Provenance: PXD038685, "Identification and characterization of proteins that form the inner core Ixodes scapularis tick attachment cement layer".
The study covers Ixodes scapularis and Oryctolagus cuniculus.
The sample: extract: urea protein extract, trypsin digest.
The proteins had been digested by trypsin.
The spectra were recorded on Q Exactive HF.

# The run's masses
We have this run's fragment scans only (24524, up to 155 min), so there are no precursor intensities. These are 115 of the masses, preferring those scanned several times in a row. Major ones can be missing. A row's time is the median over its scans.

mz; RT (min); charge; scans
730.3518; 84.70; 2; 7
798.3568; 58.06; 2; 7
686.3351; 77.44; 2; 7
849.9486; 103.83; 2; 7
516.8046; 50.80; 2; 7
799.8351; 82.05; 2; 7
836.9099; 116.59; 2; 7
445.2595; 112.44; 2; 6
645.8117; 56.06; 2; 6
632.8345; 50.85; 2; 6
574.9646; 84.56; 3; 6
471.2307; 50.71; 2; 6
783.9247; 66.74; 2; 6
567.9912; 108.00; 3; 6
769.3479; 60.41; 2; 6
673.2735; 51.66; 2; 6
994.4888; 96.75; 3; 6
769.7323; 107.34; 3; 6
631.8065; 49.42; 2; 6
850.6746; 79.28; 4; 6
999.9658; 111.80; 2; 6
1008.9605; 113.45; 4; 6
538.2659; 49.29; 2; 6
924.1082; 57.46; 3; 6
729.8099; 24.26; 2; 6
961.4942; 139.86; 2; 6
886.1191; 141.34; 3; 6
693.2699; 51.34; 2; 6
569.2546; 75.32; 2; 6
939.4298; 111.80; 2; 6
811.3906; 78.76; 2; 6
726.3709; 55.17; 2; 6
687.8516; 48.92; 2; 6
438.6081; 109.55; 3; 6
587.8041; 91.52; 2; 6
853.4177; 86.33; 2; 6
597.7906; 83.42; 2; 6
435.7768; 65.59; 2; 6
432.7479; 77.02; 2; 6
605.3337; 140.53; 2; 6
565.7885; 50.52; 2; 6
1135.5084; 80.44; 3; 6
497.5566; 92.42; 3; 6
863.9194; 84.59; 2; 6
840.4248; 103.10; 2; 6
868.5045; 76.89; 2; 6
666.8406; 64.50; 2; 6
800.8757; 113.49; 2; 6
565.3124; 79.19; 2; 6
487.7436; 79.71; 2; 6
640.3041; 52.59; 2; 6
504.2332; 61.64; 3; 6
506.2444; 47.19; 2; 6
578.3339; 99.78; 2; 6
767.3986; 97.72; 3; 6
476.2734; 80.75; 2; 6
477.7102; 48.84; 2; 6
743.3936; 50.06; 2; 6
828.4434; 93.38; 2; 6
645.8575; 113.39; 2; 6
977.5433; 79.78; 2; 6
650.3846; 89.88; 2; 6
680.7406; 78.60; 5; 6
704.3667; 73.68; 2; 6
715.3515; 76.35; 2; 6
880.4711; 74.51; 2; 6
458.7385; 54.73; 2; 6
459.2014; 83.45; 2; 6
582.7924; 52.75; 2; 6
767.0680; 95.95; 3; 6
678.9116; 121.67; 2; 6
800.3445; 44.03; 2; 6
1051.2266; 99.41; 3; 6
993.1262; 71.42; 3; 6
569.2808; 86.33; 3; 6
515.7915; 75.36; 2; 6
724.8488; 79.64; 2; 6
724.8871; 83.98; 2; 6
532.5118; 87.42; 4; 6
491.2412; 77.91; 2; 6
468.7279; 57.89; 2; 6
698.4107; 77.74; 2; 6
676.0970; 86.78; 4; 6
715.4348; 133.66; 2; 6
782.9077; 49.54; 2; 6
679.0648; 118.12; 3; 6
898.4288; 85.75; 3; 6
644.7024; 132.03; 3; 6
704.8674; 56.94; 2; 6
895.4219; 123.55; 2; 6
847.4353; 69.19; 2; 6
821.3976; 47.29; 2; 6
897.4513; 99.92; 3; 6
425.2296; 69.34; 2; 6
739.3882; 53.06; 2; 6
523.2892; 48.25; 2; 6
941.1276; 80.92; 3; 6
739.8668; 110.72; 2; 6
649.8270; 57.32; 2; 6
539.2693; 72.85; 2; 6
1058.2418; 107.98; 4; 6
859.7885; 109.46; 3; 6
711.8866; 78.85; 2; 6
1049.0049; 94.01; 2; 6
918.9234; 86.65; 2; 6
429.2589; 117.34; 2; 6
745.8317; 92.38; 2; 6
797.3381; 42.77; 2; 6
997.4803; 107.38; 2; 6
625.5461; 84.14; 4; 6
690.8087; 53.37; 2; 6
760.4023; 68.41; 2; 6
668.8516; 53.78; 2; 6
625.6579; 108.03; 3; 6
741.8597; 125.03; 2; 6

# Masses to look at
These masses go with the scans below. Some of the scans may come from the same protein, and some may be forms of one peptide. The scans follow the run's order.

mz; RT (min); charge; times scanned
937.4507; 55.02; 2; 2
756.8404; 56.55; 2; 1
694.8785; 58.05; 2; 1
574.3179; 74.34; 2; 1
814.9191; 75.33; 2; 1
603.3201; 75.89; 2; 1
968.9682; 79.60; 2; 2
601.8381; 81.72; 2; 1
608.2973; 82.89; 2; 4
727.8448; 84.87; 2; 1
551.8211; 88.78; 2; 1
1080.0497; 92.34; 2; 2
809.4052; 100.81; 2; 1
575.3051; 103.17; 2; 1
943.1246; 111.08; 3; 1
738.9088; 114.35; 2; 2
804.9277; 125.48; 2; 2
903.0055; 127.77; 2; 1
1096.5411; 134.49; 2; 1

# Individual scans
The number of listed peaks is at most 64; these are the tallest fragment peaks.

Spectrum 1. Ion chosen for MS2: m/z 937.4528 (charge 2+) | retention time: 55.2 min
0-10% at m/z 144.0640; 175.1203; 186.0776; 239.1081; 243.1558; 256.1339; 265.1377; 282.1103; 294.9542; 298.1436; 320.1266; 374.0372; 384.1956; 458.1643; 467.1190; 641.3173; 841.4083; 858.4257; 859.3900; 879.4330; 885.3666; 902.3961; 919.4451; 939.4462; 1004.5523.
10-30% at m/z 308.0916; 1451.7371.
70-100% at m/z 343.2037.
Annotation: no assignments
Plausible peptides: not identified

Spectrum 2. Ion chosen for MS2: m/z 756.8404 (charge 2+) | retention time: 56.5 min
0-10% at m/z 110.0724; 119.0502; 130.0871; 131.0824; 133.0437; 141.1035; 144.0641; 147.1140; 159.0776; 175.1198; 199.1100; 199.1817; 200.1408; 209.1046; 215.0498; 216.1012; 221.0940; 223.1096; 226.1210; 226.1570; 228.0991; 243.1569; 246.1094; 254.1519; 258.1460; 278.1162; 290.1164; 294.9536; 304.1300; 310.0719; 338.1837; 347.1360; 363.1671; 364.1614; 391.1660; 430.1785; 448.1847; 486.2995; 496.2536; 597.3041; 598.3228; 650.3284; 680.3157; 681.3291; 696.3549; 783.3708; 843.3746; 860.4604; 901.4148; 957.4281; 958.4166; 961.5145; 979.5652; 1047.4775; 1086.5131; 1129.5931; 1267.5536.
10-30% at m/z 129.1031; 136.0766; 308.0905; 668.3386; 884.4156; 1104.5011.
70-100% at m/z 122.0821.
Annotation: 175.1198 -> y1 +R, 338.1837 -> y2 +Y, 496.2536 -> y4 +GT, 597.3041 -> y5 +T, 668.3386 -> y6 +A, 783.3708 -> y7 +D, 884.4156 -> y8 +T, 1047.4775 -> y9 +Y, 1104.5011 -> y10 +G, 1267.5536 -> y11 +Y, 159.0776 -> b2 +TG, 246.1094 -> b3 +S, 650.3284 -> y6-H2O, 228.0991 -> b3-H2O, 391.1660 -> b4-H2O, 448.1847 -> b5-H2O, 131.0824 -> a2, 136.0766 -> imm(Y)
Plausible peptides:
  TGSYGYTDATGTYR (0.99)
Source protein: Cuticle protein, putative (IscW_ISCW016304, B7P5P9)

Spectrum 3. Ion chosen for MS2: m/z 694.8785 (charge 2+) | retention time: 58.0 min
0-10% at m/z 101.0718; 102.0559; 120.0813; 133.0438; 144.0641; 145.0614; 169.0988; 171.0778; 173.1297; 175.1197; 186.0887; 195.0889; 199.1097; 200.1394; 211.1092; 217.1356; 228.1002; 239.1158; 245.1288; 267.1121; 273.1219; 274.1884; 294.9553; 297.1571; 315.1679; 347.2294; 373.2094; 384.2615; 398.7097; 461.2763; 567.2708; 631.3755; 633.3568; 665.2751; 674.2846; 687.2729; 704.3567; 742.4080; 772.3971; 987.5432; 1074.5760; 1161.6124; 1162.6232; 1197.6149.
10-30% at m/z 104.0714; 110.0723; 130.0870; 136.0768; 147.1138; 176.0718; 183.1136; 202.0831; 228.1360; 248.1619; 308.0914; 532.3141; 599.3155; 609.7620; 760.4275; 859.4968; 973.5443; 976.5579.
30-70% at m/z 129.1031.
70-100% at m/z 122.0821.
Annotation: 147.1138 -> y1 +K, 248.1619 -> y2 +T, 347.2294 -> y3 +V, 461.2763 -> y4 +N, 532.3141 -> y5 +A, 631.3755 -> y6 +V, 760.4275 -> y7 +E, 859.4968 -> y8 +V, 973.5443 -> y9 +N, 1074.5760 -> y10 +T, 1161.6124 -> y11 +S, 228.1360 -> b2 +LN, 315.1679 -> b3 +S, 129.1031 -> y1-H2O, 130.0870 -> y1-NH3, 742.4080 -> y7-H2O, 211.1092 -> b2-NH3, 297.1571 -> b3-H2O, 200.1394 -> a2, 102.0559 -> imm(E), 1162.6232 -> y11 iso1
Plausible peptides:
  LNSTNVEVANVTK (0.99)
Source protein: Proteasome subunit alpha type (A0A4D5RXJ3)

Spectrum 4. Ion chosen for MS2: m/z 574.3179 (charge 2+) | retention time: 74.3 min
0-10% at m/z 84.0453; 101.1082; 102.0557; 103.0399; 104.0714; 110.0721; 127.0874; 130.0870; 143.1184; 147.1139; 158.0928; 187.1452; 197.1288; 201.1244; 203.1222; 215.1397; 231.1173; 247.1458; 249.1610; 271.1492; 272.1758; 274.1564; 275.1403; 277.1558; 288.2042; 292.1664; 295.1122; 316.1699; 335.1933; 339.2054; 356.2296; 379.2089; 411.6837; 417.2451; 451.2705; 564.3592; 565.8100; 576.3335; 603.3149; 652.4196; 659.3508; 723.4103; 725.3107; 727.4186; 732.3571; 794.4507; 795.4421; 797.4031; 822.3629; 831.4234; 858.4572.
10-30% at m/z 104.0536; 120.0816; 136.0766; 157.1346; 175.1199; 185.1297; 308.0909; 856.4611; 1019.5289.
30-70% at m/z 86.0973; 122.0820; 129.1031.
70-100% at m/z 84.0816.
Annotation: 175.1199 -> y1 +R, 288.2042 -> y2 +I, 451.2705 -> y3 +Y, 564.3592 -> y4 +L, 727.4186 -> y5 +Y, 856.4611 -> y6 +E, 1019.5289 -> y7 +Y, 292.1664 -> b2 +KY, 158.0928 -> y1-NH3, 274.1564 -> b2-H2O, 275.1403 -> b2-NH3, 101.1082 -> a1, 565.8100 -> p-NH3++, 84.0453 -> imm(E-H2O), 84.0816 -> imm(K-NH3), 86.0973 -> imm(L/I), 102.0557 -> imm(E), 136.0766 -> imm(Y)
Plausible peptides:
  KYEYLYIR (0.99)
Source protein: Cytochrome C oxidase, subunit VIa/COX13, putative (8051596, B7PPL9)

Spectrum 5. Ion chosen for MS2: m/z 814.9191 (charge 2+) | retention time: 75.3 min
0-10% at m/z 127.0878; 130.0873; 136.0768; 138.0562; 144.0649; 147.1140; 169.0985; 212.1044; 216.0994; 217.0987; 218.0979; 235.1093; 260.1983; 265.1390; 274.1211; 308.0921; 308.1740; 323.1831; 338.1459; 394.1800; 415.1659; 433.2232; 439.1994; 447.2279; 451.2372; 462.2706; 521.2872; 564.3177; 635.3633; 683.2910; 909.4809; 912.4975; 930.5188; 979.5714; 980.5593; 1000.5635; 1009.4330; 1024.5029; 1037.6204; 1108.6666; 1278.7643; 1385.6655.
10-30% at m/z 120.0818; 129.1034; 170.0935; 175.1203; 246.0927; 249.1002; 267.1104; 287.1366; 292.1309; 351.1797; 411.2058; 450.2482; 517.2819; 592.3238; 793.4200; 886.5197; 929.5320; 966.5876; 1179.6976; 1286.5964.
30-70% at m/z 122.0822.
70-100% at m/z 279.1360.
Annotation: no assignments
Plausible peptides: unassigned

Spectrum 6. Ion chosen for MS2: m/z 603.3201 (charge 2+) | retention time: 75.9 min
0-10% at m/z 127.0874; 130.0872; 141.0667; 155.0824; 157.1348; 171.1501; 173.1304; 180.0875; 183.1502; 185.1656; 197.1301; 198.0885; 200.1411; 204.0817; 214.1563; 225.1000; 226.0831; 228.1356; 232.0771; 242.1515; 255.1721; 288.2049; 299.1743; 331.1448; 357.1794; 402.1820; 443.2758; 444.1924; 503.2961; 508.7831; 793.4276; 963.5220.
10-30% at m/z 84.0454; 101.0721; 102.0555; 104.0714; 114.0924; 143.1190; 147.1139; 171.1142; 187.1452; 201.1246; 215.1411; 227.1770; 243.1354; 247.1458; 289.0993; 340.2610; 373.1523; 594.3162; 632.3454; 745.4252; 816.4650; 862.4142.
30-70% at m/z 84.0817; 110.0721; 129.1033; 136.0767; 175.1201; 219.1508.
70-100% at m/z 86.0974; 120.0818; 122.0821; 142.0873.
Annotation: 175.1201 -> y1 +R, 288.2049 -> y2 +L, 503.2961 -> y4 +QS, 632.3454 -> y5 +E, 745.4252 -> y6 +L, 816.4650 -> y7 +A, 963.5220 -> y8 +F, 225.1000 -> b2-H2O, 226.0831 -> b2-NH3, 373.1523 -> b3-NH3, 444.1924 -> b4-NH3, 101.0721 -> a1, 594.3162 -> p-H2O++, 84.0454 -> imm(E-H2O), 86.0974 -> imm(L/I), 102.0555 -> imm(E), 120.0818 -> imm(F)
Plausible peptides:
  QNFALEQSLR (0.99)
Source protein: MICOS complex subunit MIC60 (A0A4D5RJ35)

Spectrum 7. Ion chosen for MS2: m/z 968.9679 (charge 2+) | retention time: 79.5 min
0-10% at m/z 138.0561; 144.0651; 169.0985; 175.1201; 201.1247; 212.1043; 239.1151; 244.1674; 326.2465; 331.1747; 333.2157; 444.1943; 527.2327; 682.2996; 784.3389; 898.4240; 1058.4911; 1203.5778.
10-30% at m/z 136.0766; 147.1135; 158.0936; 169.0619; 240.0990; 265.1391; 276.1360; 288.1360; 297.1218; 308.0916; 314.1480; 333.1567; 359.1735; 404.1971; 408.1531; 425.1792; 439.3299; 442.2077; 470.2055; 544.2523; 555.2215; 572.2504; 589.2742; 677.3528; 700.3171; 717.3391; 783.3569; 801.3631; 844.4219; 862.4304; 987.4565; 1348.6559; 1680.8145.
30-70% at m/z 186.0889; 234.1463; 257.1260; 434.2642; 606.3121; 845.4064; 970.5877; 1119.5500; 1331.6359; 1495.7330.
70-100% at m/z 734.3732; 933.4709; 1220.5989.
Annotation: 147.1135 -> y1 +K, 234.1463 -> y2 +S, 333.2157 -> y3 +V, 434.2642 -> y4 +T, 606.3121 -> y6 +GD, 677.3528 -> y7 +A, 734.3732 -> y8 +G, 862.4304 -> y9 +Q, 933.4709 -> y10 +A, 1119.5500 -> y11 +W, 1220.5989 -> y12 +T, 1348.6559 -> y13 +Q, 1495.7330 -> y14 +F, 1680.8145 -> y16 +GQ, 186.0889 -> b2 +NA, 257.1260 -> b3 +A, 314.1480 -> b4 +G, 442.2077 -> b5 +Q, 589.2742 -> b6 +F, 717.3391 -> b7 +Q, 1331.6359 -> b13, 844.4219 -> y9-H2O, 845.4064 -> y9-NH3, 169.0619 -> b2-NH3, 239.1151 -> b3-H2O, 240.0990 -> b3-NH3, 297.1218 -> b4-NH3, 425.1792 -> b5-NH3, 572.2504 -> b6-NH3, 700.3171 -> b7-NH3, 801.3631 -> b8-NH3, 158.0936 -> a2, 201.1247 -> internal TV, 276.1360 -> internal QF, 288.1360 -> internal TW, 333.1567 -> internal GQF, 359.1735 -> internal TWA, 404.1971 -> internal QFQ
Plausible peptides:
  NAAGQFQTWAQGAGDTVSK (0.99)
Source protein: Secreted protein, putative (IscW_ISCW004311, B7PEZ9)

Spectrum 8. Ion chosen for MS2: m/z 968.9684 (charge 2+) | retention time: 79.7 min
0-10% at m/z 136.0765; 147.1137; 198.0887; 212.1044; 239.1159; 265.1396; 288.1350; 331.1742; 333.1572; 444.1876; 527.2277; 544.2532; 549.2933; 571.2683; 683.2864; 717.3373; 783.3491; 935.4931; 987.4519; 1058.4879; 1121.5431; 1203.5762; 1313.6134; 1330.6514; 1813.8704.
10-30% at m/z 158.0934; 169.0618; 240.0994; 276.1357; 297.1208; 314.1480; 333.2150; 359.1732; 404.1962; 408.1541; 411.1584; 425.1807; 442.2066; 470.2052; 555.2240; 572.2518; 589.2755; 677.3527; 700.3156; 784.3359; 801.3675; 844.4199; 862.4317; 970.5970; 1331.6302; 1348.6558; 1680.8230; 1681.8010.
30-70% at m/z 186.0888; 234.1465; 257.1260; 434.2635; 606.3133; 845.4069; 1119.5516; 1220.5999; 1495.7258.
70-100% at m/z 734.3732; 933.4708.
Same precursor as scan 7 and at about the same time. Shared peaks include that scan's y8, y9, y10, y11, y12, y13, y14 and y16.
Annotation: 147.1137 -> y1 +K, 234.1465 -> y2 +S, 333.2150 -> y3 +V, 434.2635 -> y4 +T, 549.2933 -> y5 +D, 606.3133 -> y6 +G, 677.3527 -> y7 +A, 734.3732 -> y8 +G, 862.4317 -> y9 +Q, 933.4708 -> y10 +A, 1119.5516 -> y11 +W, 1220.5999 -> y12 +T, 1348.6558 -> y13 +Q, 1495.7258 -> y14 +F, 1680.8230 -> y16 +GQ, 186.0888 -> b2 +NA, 257.1260 -> b3 +A, 314.1480 -> b4 +G, 442.2066 -> b5 +Q, 589.2755 -> b6 +F, 717.3373 -> b7 +Q, 1331.6302 -> b13, 844.4199 -> y9-H2O, 845.4069 -> y9-NH3, 1330.6514 -> y13-H2O, 169.0618 -> b2-NH3, 239.1159 -> b3-H2O, 240.0994 -> b3-NH3, 297.1208 -> b4-NH3, 425.1807 -> b5-NH3, 571.2683 -> b6-H2O, 572.2518 -> b6-NH3, 700.3156 -> b7-NH3, 1313.6134 -> b13-H2O, 158.0934 -> a2, 276.1357 -> internal QF, 288.1350 -> internal TW, 333.1572 -> internal GQF, 359.1732 -> internal TWA, 404.1962 -> internal QFQ
Plausible peptides:
  NAAGQFQTWAQGAGDTVSK (0.99)
Source protein: Secreted protein, putative (IscW_ISCW004311, B7PEZ9)

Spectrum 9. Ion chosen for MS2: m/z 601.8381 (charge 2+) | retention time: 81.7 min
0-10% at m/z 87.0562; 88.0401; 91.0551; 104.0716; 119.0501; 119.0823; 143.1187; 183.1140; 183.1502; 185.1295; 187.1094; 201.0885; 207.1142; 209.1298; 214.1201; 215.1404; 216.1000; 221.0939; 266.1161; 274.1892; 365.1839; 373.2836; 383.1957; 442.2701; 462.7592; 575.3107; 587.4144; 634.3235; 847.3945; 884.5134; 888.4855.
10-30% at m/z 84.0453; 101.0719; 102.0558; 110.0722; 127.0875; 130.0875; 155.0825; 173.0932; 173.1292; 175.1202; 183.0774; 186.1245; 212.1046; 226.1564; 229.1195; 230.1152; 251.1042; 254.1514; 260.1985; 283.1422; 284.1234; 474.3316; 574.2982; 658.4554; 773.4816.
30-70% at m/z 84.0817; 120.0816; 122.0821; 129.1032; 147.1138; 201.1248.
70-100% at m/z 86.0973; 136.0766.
Annotation: 147.1138 -> y1 +K, 260.1985 -> y2 +L, 373.2836 -> y3 +I, 474.3316 -> y4 +T, 587.4144 -> y5 +L, 658.4554 -> y6 +A, 773.4816 -> y7 +D, 201.0885 -> b2 +EA, 129.1032 -> y1-H2O, 130.0875 -> y1-NH3, 884.5134 -> y8-NH3, 442.2701 -> y8-H2O++, 183.0774 -> b2-H2O, 284.1234 -> b3-H2O, 102.0558 -> a1, 173.0932 -> a2, 84.0453 -> imm(E-H2O), 84.0817 -> imm(K-NH3), 86.0973 -> imm(L/I), 88.0401 -> imm(D), 101.0719 -> imm(Q)
Plausible peptides:
  EATQDALTILK (0.99)
Source protein: Proteasome subunit alpha type (A0A4D5RXJ3)

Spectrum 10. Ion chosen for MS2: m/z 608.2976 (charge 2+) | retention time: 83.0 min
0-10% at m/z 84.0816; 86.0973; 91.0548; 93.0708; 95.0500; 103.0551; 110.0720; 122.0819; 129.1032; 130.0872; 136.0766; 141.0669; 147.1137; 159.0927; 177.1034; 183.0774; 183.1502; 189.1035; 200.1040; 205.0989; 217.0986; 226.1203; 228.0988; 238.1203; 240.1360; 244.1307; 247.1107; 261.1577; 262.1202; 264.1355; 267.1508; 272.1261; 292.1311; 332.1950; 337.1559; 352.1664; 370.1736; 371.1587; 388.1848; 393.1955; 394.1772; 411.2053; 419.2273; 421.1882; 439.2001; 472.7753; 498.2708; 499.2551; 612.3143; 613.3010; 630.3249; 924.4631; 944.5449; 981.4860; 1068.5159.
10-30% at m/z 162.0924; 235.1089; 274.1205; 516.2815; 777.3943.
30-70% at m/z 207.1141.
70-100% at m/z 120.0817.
Annotation: 147.1137 -> y1 +K, 261.1577 -> y2 +N, 332.1950 -> y3 +A, 419.2273 -> y4 +S, 516.2815 -> y5 +P, 630.3249 -> y6 +N, 777.3943 -> y7 +F, 924.4631 -> y8 +F, 981.4860 -> y9 +G, 1068.5159 -> y10 +S, 235.1089 -> b2 +FS, 292.1311 -> b3 +G, 439.2001 -> b4 +F, 129.1032 -> y1-H2O, 130.0872 -> y1-NH3, 244.1307 -> y2-NH3, 498.2708 -> y5-H2O, 499.2551 -> y5-NH3, 612.3143 -> y6-H2O, 613.3010 -> y6-NH3, 217.0986 -> b2-H2O, 274.1205 -> b3-H2O, 421.1882 -> b4-H2O, 207.1141 -> a2, 264.1355 -> a3, 411.2053 -> a4, 177.1034 -> internal GF-CO, 205.0989 -> internal GF, 262.1202 -> internal FN, 352.1664 -> internal GFF, 370.1736 -> internal NPSA, 84.0816 -> imm(K-NH3), 120.0817 -> imm(F)
Plausible peptides:
  FSGFFNPSANK (0.99)
Source protein: Secreted protein, putative (IscW_ISCW004311, B7PEZ9)

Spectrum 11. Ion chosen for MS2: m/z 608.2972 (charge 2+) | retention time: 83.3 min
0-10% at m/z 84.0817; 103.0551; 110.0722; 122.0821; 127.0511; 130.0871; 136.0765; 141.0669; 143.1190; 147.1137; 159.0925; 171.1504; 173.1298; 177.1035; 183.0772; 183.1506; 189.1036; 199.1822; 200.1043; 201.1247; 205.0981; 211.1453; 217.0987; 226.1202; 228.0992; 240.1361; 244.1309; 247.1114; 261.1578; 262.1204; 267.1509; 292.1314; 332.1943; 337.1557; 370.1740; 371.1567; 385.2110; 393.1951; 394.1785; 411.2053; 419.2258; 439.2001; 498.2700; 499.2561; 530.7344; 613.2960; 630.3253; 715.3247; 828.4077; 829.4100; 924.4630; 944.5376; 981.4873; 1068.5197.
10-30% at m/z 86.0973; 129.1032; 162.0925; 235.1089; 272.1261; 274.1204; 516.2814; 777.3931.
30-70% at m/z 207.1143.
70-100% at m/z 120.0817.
Same precursor as scan 10 and at about the same time. The peaks in common include scan 10's y3, y4, y5, y6, y7, y8, y9 and y10.
Annotation: 147.1137 -> y1 +K, 261.1578 -> y2 +N, 332.1943 -> y3 +A, 419.2258 -> y4 +S, 516.2814 -> y5 +P, 630.3253 -> y6 +N, 777.3931 -> y7 +F, 924.4630 -> y8 +F, 981.4873 -> y9 +G, 1068.5197 -> y10 +S, 235.1089 -> b2 +FS, 292.1314 -> b3 +G, 439.2001 -> b4 +F, 129.1032 -> y1-H2O, 130.0871 -> y1-NH3, 244.1309 -> y2-NH3, 498.2700 -> y5-H2O, 499.2561 -> y5-NH3, 613.2960 -> y6-NH3, 217.0987 -> b2-H2O, 274.1204 -> b3-H2O, 207.1143 -> a2, 411.2053 -> a4, 177.1035 -> internal GF-CO, 205.0981 -> internal GF, 262.1204 -> internal FN, 370.1740 -> internal NPSA, 84.0817 -> imm(K-NH3), 120.0817 -> imm(F)
Plausible peptides:
  FSGFFNPSANK (0.99)
Source protein: Secreted protein, putative (IscW_ISCW004311, B7PEZ9)

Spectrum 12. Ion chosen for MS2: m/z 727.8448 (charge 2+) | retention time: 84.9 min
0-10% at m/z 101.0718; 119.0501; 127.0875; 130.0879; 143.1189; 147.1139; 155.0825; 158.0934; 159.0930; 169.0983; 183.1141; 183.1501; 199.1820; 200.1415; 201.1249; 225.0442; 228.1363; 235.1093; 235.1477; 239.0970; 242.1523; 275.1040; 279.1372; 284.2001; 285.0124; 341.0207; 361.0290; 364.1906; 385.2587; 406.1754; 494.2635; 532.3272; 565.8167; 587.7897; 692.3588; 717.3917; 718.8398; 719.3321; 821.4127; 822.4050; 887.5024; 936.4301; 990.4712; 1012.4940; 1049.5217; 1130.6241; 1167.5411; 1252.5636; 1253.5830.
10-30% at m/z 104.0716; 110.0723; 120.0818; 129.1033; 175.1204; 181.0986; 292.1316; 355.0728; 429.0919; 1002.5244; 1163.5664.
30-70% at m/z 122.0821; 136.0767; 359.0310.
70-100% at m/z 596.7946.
Annotation: 175.1204 -> y1 +R, 385.2587 -> y3 +PL, 532.3272 -> y4 +F, 692.3588 -> y5 +C[Carbamidomethyl], 821.4127 -> y6 +E, 936.4301 -> y7 +D, 1049.5217 -> y8 +L, 1163.5664 -> y9 +N, 292.1316 -> b2 +YQ, 406.1754 -> b3 +N, 158.0934 -> y1-NH3, 275.1040 -> b2-NH3, 718.8398 -> p-H2O++, 719.3321 -> p-NH3++, 101.0718 -> imm(Q), 120.0818 -> imm(F), 136.0767 -> imm(Y)
Plausible peptides:
  YQNLDEC[Carbamidomethyl]FPLR (0.99)
Source protein: Lipocal-1 1 (8041925, B7QIW6)

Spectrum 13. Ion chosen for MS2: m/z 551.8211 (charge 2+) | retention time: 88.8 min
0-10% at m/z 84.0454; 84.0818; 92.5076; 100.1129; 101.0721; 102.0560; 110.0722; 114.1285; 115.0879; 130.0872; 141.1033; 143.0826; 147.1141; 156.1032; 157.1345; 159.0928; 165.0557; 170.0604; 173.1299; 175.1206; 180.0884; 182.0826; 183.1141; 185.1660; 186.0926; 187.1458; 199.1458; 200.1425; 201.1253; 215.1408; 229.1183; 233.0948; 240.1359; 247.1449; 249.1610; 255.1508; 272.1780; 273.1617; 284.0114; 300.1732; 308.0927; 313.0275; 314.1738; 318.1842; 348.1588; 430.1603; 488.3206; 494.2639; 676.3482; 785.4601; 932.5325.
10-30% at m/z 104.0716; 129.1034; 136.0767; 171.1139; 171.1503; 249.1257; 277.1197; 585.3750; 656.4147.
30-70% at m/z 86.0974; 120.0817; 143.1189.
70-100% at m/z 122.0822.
Annotation: 175.1206 -> y1 +R, 488.3206 -> y4 +LSI, 585.3750 -> y5 +P, 656.4147 -> y6 +A, 785.4601 -> y7 +E, 932.5325 -> y8 +F, 171.1139 -> b2 +AV, 318.1842 -> b3 +F, 300.1732 -> b3-H2O, 143.1189 -> a2, 348.1588 -> internal FEA, 84.0454 -> imm(E-H2O), 86.0974 -> imm(L/I), 102.0560 -> imm(E), 120.0817 -> imm(F)
Plausible peptides:
  AVFEAPLSIR (0.99)
Source protein: Putative enzyme that catalyze nonsubstrate specific conversion (A0A4D5RRJ8)

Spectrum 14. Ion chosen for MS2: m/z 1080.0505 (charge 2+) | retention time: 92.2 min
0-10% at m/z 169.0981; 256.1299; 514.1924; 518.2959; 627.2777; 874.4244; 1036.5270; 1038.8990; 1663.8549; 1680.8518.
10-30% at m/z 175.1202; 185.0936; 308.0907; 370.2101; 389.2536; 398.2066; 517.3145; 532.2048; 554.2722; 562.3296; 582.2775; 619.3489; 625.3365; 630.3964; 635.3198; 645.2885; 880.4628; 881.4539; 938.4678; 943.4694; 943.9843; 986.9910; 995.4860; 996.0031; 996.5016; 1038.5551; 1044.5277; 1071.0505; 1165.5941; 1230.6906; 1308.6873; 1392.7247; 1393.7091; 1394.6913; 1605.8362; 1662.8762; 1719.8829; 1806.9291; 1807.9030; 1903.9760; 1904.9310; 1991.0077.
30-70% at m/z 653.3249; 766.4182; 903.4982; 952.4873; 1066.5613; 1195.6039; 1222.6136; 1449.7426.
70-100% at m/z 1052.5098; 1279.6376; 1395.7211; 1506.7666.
Annotation: 175.1202 -> y1 +R, 389.2536 -> y3 +TL, 518.2959 -> y4 +E, 619.3489 -> y5 +T, 766.4182 -> y6 +F, 881.4539 -> y7 +D, 938.4678 -> y8 +G, 995.4860 -> y9 +G, 1052.5098 -> y10 +G, 1165.5941 -> y11 +L, 1222.6136 -> y12 +G, 1279.6376 -> y13 +G, 1392.7247 -> y14 +L, 1449.7426 -> y15 +G, 1506.7666 -> y16 +G, 1605.8362 -> y17 +V, 1662.8762 -> y18 +G, 1719.8829 -> y19 +G, 1806.9291 -> y20 +S, 1903.9760 -> y21 +P, 952.4873 -> y21++, 1991.0077 -> y22 +S, 996.0031 -> y22++, 1044.5277 -> y23++ +P, 169.0981 -> b2 +AP, 256.1299 -> b3 +S, 653.3249 -> b8, 880.4628 -> b11 +GGL, 943.4694 -> y21-H2O++, 943.9843 -> y21-NH3++, 986.9910 -> y22-H2O++, 635.3198 -> b8-H2O, 625.3365 -> a8, 1071.0505 -> p-H2O++, 185.0936 -> internal PS, 398.2066 -> internal PSGGV, 996.5016 -> y22++ iso1
Plausible peptides:
  APSPSGGVGGLGGLGGGDFTETLR (0.99)
Source protein: Secreted protein, putative (IscW_ISCW004311, B7PEZ9)

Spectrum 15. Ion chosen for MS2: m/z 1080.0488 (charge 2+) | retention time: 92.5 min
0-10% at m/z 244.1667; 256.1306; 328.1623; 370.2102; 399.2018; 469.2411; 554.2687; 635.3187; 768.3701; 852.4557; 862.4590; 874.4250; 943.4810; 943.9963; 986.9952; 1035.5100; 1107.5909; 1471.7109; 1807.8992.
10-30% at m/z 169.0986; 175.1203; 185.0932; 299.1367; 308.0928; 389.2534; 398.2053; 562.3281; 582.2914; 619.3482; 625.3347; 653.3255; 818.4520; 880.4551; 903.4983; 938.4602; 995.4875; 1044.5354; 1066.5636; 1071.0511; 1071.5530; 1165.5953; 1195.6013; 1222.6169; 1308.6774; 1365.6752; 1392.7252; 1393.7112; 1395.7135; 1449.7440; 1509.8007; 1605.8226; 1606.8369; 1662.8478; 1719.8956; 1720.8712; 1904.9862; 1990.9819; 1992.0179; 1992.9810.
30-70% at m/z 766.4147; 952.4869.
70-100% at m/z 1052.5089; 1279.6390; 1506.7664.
Same precursor as scan 14 and at about the same time. The peaks in common include that scan's y15, y16, y17, y18, y19, y21++, y22 and y23++.
Annotation: 175.1203 -> y1 +R, 389.2534 -> y3 +TL, 619.3482 -> y5 +TE, 766.4147 -> y6 +F, 938.4602 -> y8 +GD, 995.4875 -> y9 +G, 1052.5089 -> y10 +G, 1165.5953 -> y11 +L, 1222.6169 -> y12 +G, 1279.6390 -> y13 +G, 1392.7252 -> y14 +L, 1449.7440 -> y15 +G, 1506.7664 -> y16 +G, 1605.8226 -> y17 +V, 1662.8478 -> y18 +G, 1719.8956 -> y19 +G, 952.4869 -> y21++ +PS, 1990.9819 -> y22 +S, 1044.5354 -> y23++ +P, 169.0986 -> b2 +AP, 256.1306 -> b3 +S, 653.3255 -> b8, 880.4551 -> b11 +GGL, 1107.5909 -> b14 +GGL, 943.4810 -> y21-H2O++, 986.9952 -> y22-H2O++, 635.3187 -> b8-H2O, 625.3347 -> a8, 1071.0511 -> p-H2O++, 185.0932 -> internal PS, 299.1367 -> internal PSGG, 398.2053 -> internal PSGGV, 1071.5530 -> p-H2O++ iso1, 1606.8369 -> y17 iso1
Plausible peptides:
  APSPSGGVGGLGGLGGGDFTETLR (0.99)
Source protein: Secreted protein, putative (IscW_ISCW004311, B7PEZ9)

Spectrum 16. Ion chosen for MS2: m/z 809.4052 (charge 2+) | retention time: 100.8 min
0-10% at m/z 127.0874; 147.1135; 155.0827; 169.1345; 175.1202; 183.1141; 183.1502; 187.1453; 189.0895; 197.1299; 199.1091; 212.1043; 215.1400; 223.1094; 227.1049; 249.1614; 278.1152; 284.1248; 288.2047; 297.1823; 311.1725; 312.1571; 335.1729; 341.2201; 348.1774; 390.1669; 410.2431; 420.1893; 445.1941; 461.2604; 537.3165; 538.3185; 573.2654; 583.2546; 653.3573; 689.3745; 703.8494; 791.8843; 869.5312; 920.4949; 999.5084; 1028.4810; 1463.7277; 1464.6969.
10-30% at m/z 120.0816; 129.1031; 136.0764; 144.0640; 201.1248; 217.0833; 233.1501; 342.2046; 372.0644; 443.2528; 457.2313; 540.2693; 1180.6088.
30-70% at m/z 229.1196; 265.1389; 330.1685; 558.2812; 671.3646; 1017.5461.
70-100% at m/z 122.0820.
Annotation: 175.1202 -> y1 +R, 288.2047 -> y2 +L, 920.4949 -> y7, 1017.5461 -> y8 +P, 1180.6088 -> y9 +Y, 703.8494 -> y11++ +PE, 1463.7277 -> y12 +G, 155.0827 -> b2 +GP, 212.1043 -> b3 +G, 420.1893 -> b5-H2O, 583.2546 -> b6-H2O, 127.0874 -> a2, 284.1248 -> internal GPE, 390.1669 -> internal PEY, 120.0816 -> imm(F), 136.0764 -> imm(Y)
Plausible peptides:
  GPGPEYPFNLEELR (0.99)
Source protein: Nudix hydrolase domain-containing protein (8028781, B7PGW2)

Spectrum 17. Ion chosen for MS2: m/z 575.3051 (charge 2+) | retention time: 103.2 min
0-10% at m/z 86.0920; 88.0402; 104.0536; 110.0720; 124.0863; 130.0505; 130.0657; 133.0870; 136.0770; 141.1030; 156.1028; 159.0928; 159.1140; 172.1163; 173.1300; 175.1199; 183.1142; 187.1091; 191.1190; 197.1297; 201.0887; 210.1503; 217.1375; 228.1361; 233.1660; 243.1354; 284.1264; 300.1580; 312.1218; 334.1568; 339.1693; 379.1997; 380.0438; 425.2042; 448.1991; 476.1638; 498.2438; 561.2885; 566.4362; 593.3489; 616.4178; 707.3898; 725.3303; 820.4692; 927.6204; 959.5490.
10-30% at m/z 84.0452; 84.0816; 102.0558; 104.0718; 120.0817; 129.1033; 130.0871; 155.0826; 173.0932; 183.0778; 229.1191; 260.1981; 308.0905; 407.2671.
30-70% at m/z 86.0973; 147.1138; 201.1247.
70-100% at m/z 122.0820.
Annotation: 147.1138 -> y1 +K, 260.1981 -> y2 +I, 407.2671 -> y3 +F, 593.3489 -> y4 +W, 707.3898 -> y5 +N, 820.4692 -> y6 +L, 201.0887 -> b2 +EA, 129.1033 -> y1-H2O, 130.0871 -> y1-NH3, 183.0778 -> b2-H2O, 312.1218 -> b3-H2O, 425.2042 -> b4-H2O, 725.3303 -> b6-H2O, 102.0558 -> a1, 173.0932 -> a2, 448.1991 -> internal NWF, 561.2885 -> internal LNWF, 84.0452 -> imm(E-H2O), 84.0816 -> imm(K-NH3), 86.0973 -> imm(L/I), 120.0817 -> imm(F), 159.0928 -> imm(W)
Plausible peptides:
  EAELNWFIK (0.99)
Source protein: NADH dehydrogenase [ubiquinone] 1 beta subcomplex subunit 10 (8043253, B7QLZ0)

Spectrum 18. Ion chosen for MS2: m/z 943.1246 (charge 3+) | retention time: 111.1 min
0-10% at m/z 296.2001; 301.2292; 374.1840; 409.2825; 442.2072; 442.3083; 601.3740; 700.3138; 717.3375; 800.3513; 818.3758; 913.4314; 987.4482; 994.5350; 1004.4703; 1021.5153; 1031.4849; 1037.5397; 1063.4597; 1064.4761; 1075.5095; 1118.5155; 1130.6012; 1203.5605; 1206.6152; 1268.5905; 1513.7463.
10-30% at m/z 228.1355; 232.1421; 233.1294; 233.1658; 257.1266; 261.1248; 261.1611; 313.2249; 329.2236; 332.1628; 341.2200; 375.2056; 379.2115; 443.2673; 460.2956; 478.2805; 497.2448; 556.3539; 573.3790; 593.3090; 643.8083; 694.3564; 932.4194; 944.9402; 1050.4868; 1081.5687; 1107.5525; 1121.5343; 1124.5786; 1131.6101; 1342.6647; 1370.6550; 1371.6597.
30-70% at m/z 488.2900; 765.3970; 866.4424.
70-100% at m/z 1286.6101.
Relative to scan 8, this peptide measures about 890.43 Da heavier. Recurring here: that scan's b3, b5 and b7. Shifted by that mass: that scan's y1 to 1037.5397 (y9 here), y2 to 1124.5786 (y10 here).
Annotation: 232.1421 -> y2 +GR, 379.2115 -> y3 +F, 478.2805 -> y4 +V, 593.3090 -> y5 +D, 694.3564 -> y6 +T, 765.3970 -> y7 +A, 866.4424 -> y8 +T, 1037.5397 -> y9 +K[Carbamyl], 1124.5786 -> y10 +S, 257.1266 -> b3 +NAA, 442.2072 -> b5 +GQ, 717.3375 -> b7 +FQ, 1004.4703 -> b9 +TW, 1075.5095 -> b10 +A, 1203.5605 -> b11 +Q, 1107.5525 -> y10-NH3, 1206.6152 -> y11-NH3, 700.3138 -> b7-NH3, 987.4482 -> b9-NH3
Plausible peptides:
  NAAGQFQTWAQGAGDTVSK[Carbamyl]TATDVFGR (0.90)
Source protein: Secreted protein, putative (IscW_ISCW004311, B7PEZ9)

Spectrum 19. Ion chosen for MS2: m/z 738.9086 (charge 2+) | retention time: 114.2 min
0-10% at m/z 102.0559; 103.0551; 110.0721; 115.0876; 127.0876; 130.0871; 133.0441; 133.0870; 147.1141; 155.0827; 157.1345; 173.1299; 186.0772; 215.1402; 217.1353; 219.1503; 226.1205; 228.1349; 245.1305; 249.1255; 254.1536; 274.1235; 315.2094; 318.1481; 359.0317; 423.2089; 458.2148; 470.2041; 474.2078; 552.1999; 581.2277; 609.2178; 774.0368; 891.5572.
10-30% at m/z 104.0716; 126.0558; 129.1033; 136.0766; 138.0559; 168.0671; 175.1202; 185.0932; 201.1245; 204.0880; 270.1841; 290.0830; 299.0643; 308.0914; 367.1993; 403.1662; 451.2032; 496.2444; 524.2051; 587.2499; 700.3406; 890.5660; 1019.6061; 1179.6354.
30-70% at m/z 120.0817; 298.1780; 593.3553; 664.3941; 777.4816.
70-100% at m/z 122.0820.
Annotation: 175.1202 -> y1 +R, 593.3553 -> y5, 664.3941 -> y6 +A, 777.4816 -> y7 +L, 890.5660 -> y8 +I, 1019.6061 -> y9 +E, 1179.6354 -> y10 +C[Carbamidomethyl], 185.0932 -> b2 +[Acetyl]-AA, 298.1780 -> b3 +L, 458.2148 -> b4 +C[Carbamidomethyl], 587.2499 -> b5 +E, 700.3406 -> b6 +I, 270.1841 -> a3, 403.1662 -> internal LC[Carbamidomethyl]E, 474.2078 -> internal ALC[Carbamidomethyl]E, 102.0559 -> imm(E), 110.0721 -> imm(H), 133.0441 -> imm(C(cam))
Plausible peptides:
  [Acetyl]-AALC[Carbamidomethyl]EILAPHLAR (0.99)
Source protein: Ubiquitin carboxyl-terminal hydrolase (A0A4D5RFR2)

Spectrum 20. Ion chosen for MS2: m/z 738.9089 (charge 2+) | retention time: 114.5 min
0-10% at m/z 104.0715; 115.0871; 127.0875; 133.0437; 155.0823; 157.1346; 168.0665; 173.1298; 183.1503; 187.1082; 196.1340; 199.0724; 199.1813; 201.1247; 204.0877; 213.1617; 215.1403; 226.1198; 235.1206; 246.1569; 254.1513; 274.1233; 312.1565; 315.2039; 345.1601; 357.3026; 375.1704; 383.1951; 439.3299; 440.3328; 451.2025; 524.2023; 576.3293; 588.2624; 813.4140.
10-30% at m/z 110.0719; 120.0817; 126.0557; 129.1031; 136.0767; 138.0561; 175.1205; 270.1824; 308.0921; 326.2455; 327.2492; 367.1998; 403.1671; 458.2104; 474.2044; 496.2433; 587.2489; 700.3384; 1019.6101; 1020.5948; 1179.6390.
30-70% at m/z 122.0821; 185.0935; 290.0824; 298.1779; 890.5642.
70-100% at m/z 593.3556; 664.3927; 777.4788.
Same precursor as scan 19 and at about the same time. Shared peaks include that scan's b6, y1, y5, y6, y7, y8, y9 and y10.
Annotation: 175.1205 -> y1 +R, 246.1569 -> y2 +A, 593.3556 -> y5 +PHL, 664.3927 -> y6 +A, 777.4788 -> y7 +L, 890.5642 -> y8 +I, 1019.6101 -> y9 +E, 1179.6390 -> y10 +C[Carbamidomethyl], 185.0935 -> b2 +[Acetyl]-AA, 298.1779 -> b3 +L, 458.2104 -> b4 +C[Carbamidomethyl], 587.2489 -> b5 +E, 700.3384 -> b6 +I, 576.3293 -> y5-NH3, 270.1824 -> a3, 235.1206 -> internal PH, 274.1233 -> internal LC[Carbamidomethyl], 290.0824 -> internal C[Carbamidomethyl]E, 345.1601 -> internal ALC[Carbamidomethyl], 403.1671 -> internal LC[Carbamidomethyl]E, 474.2044 -> internal ALC[Carbamidomethyl]E, 110.0719 -> imm(H), 133.0437 -> imm(C(cam))
Plausible peptides:
  [Acetyl]-AALC[Carbamidomethyl]EILAPHLAR (0.99)
Source protein: Ubiquitin carboxyl-terminal hydrolase (A0A4D5RFR2)

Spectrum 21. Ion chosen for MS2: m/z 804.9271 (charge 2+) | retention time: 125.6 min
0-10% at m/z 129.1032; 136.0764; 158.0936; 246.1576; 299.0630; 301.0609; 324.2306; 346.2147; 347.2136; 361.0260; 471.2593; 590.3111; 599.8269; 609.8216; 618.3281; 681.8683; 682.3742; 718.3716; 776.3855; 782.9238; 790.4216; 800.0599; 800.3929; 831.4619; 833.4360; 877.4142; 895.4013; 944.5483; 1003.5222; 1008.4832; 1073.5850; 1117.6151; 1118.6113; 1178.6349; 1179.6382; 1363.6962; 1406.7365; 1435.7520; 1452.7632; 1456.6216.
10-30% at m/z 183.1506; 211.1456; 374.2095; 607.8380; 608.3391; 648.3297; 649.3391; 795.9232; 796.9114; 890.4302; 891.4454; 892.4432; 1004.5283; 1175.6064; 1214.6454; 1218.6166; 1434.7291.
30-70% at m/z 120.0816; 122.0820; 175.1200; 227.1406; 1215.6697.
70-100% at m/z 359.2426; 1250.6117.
Annotation: no assignments
Plausible peptides: no reliable match

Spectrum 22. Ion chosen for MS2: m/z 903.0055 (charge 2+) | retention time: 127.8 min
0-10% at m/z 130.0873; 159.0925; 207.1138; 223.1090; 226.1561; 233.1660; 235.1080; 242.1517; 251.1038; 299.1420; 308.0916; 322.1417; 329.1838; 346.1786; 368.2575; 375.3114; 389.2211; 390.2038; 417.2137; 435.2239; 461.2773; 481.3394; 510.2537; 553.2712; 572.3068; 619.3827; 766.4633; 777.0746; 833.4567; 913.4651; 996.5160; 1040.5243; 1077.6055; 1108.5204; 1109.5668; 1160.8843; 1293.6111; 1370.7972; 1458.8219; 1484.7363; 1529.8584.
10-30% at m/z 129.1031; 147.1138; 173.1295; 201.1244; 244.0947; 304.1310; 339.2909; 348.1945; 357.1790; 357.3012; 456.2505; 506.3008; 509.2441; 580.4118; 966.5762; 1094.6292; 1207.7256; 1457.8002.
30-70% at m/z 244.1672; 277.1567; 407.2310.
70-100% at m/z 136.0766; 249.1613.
Annotation: 147.1138 -> y1 +K, 244.1672 -> y2 +P, 407.2310 -> y3 +Y, 506.3008 -> y4 +V, 619.3827 -> y5 +I, 766.4633 -> y6 +F, 966.5762 -> y8 +SL, 1094.6292 -> y9 +Q, 1207.7256 -> y10 +L, 1370.7972 -> y11 +Y, 1457.8002 -> y12 +S, 277.1567 -> b2 +YL, 348.1945 -> b3 +A, 435.2239 -> b4 +S, 129.1031 -> y1-H2O, 130.0873 -> y1-NH3, 226.1561 -> y2-H2O, 389.2211 -> y3-H2O, 390.2038 -> y3-NH3, 1077.6055 -> y9-NH3, 417.2137 -> b4-H2O, 249.1613 -> a2, 173.1295 -> internal SL-CO, 201.1244 -> internal SL, 223.1090 -> internal SY-CO, 242.1517 -> internal LQ, 251.1038 -> internal SY, 304.1310 -> internal ASY-H2O, 322.1417 -> internal ASY, 329.1838 -> internal LQS, 461.2773 -> internal SLFI, 136.0766 -> imm(Y)
Plausible peptides:
  YLASYLQSLFIVYPK (0.99)
Source protein: MICOS complex subunit MIC60 (A0A4D5RJ35)

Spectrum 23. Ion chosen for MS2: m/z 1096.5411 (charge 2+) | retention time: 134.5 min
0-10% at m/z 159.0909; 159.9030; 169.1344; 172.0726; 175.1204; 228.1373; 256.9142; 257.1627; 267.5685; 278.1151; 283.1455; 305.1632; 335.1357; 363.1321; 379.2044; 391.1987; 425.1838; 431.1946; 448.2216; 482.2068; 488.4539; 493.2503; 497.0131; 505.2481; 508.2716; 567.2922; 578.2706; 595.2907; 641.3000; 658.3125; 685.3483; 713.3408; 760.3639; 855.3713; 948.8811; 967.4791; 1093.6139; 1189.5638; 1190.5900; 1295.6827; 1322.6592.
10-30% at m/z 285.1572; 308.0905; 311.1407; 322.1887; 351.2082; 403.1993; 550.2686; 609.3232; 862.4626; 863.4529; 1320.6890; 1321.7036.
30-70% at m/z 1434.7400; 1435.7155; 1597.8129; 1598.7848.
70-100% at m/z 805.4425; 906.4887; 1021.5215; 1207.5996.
Annotation: 175.1204 -> y1 +R, 322.1887 -> y2 +F, 508.2716 -> y3 +W, 609.3232 -> y4 +T, 805.4425 -> y6 +PV, 906.4887 -> y7 +T, 1021.5215 -> y8 +D, 1207.5996 -> y9 +W, 1320.6890 -> y10 +L, 1434.7400 -> y11 +N, 1597.8129 -> y12 +Y, 311.1407 -> b2 +FY, 425.1838 -> b3 +N, 482.2068 -> b4 +G, 595.2907 -> b5 +L, 305.1632 -> y2-NH3, 1190.5900 -> y9-NH3, 578.2706 -> b5-NH3, 855.3713 -> b7-NH3, 967.4791 -> b8-H2O, 283.1455 -> a2, 172.0726 -> internal NG, 228.1373 -> internal NL, 278.1151 -> internal YN, 285.1572 -> internal NGL, 335.1357 -> internal YNG, 391.1987 -> internal LYN, 448.2216 -> internal YNGL, 159.0909 -> imm(W), 1321.7036 -> y10 iso1
Plausible peptides:
  FYNGLYNLWDTPVTWFR (0.99)
Source protein: NADH dehydrogenase [ubiquinone] 1 beta subcomplex subunit 10 (8043253, B7QLZ0)

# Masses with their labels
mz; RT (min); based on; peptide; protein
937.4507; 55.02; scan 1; not assigned; -
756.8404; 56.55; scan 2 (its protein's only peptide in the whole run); TGSYGYTDATGTYR; Cuticle protein, putative (B7P5P9) (rests on one peptide)
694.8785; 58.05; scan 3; LNSTNVEVANVTK; Proteasome subunit alpha type (A0A4D5RXJ3)
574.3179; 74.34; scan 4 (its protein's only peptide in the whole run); KYEYLYIR; Cytochrome C oxidase, subunit VIa/COX13, putative (B7PPL9) (rests on one peptide)
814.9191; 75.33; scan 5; not assigned; -
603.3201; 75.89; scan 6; QNFALEQSLR; MICOS complex subunit MIC60 (A0A4D5RJ35)
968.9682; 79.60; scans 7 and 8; NAAGQFQTWAQGAGDTVSK; Secreted protein, putative (B7PEZ9)
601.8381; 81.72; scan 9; EATQDALTILK; Proteasome subunit alpha type (A0A4D5RXJ3)
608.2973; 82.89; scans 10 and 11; FSGFFNPSANK; Secreted protein, putative (B7PEZ9)
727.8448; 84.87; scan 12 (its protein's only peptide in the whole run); YQNLDEC[Carbamidomethyl]FPLR; Lipocal-1 1 (B7QIW6) (rests on one peptide)
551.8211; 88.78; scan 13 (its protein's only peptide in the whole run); AVFEAPLSIR; Putative enzyme that catalyze nonsubstrate specific conversion (A0A4D5RRJ8) (rests on one peptide)
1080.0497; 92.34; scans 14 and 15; APSPSGGVGGLGGLGGGDFTETLR; Secreted protein, putative (B7PEZ9)
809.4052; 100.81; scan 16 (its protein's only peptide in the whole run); GPGPEYPFNLEELR; Nudix hydrolase domain-containing protein (B7PGW2) (rests on one peptide)
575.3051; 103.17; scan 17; EAELNWFIK; NADH dehydrogenase [ubiquinone] 1 beta subcomplex subunit 10 (B7QLZ0)
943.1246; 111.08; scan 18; NAAGQFQTWAQGAGDTVSK[Carbamyl]TATDVFGR; Secreted protein, putative (B7PEZ9)
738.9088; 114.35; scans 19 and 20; [Acetyl]-AALC[Carbamidomethyl]EILAPHLAR; Ubiquitin carboxyl-terminal hydrolase (A0A4D5RFR2)
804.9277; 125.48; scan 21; not assigned; -
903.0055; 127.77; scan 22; YLASYLQSLFIVYPK; MICOS complex subunit MIC60 (A0A4D5RJ35)
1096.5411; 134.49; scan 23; FYNGLYNLWDTPVTWFR; NADH dehydrogenase [ubiquinone] 1 beta subcomplex subunit 10 (B7QLZ0)

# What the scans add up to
- Scans 3 and 9: 2 peptides of Proteasome subunit alpha type (A0A4D5RXJ3). These scans cover residues 193-203 and 210-222 of its 230 residues.
- Scans 6 and 22: 2 peptides of MICOS complex subunit MIC60 (A0A4D5RJ35). These scans cover residues 205-214 and 619-633 of its 720 residues.
- Scans 7, 8, 10, 11, 14, 15 and 18: 4 peptides of Secreted protein, putative (IscW_ISCW004311, B7PEZ9). These scans cover residues 136-159 and 178-215 of its 225 residues.
- Scans 17 and 23: 2 peptides of NADH dehydrogenase [ubiquinone] 1 beta subcomplex subunit 10 (8043253, B7QLZ0). These scans cover residues 15-31 and 114-122 of its 161 residues.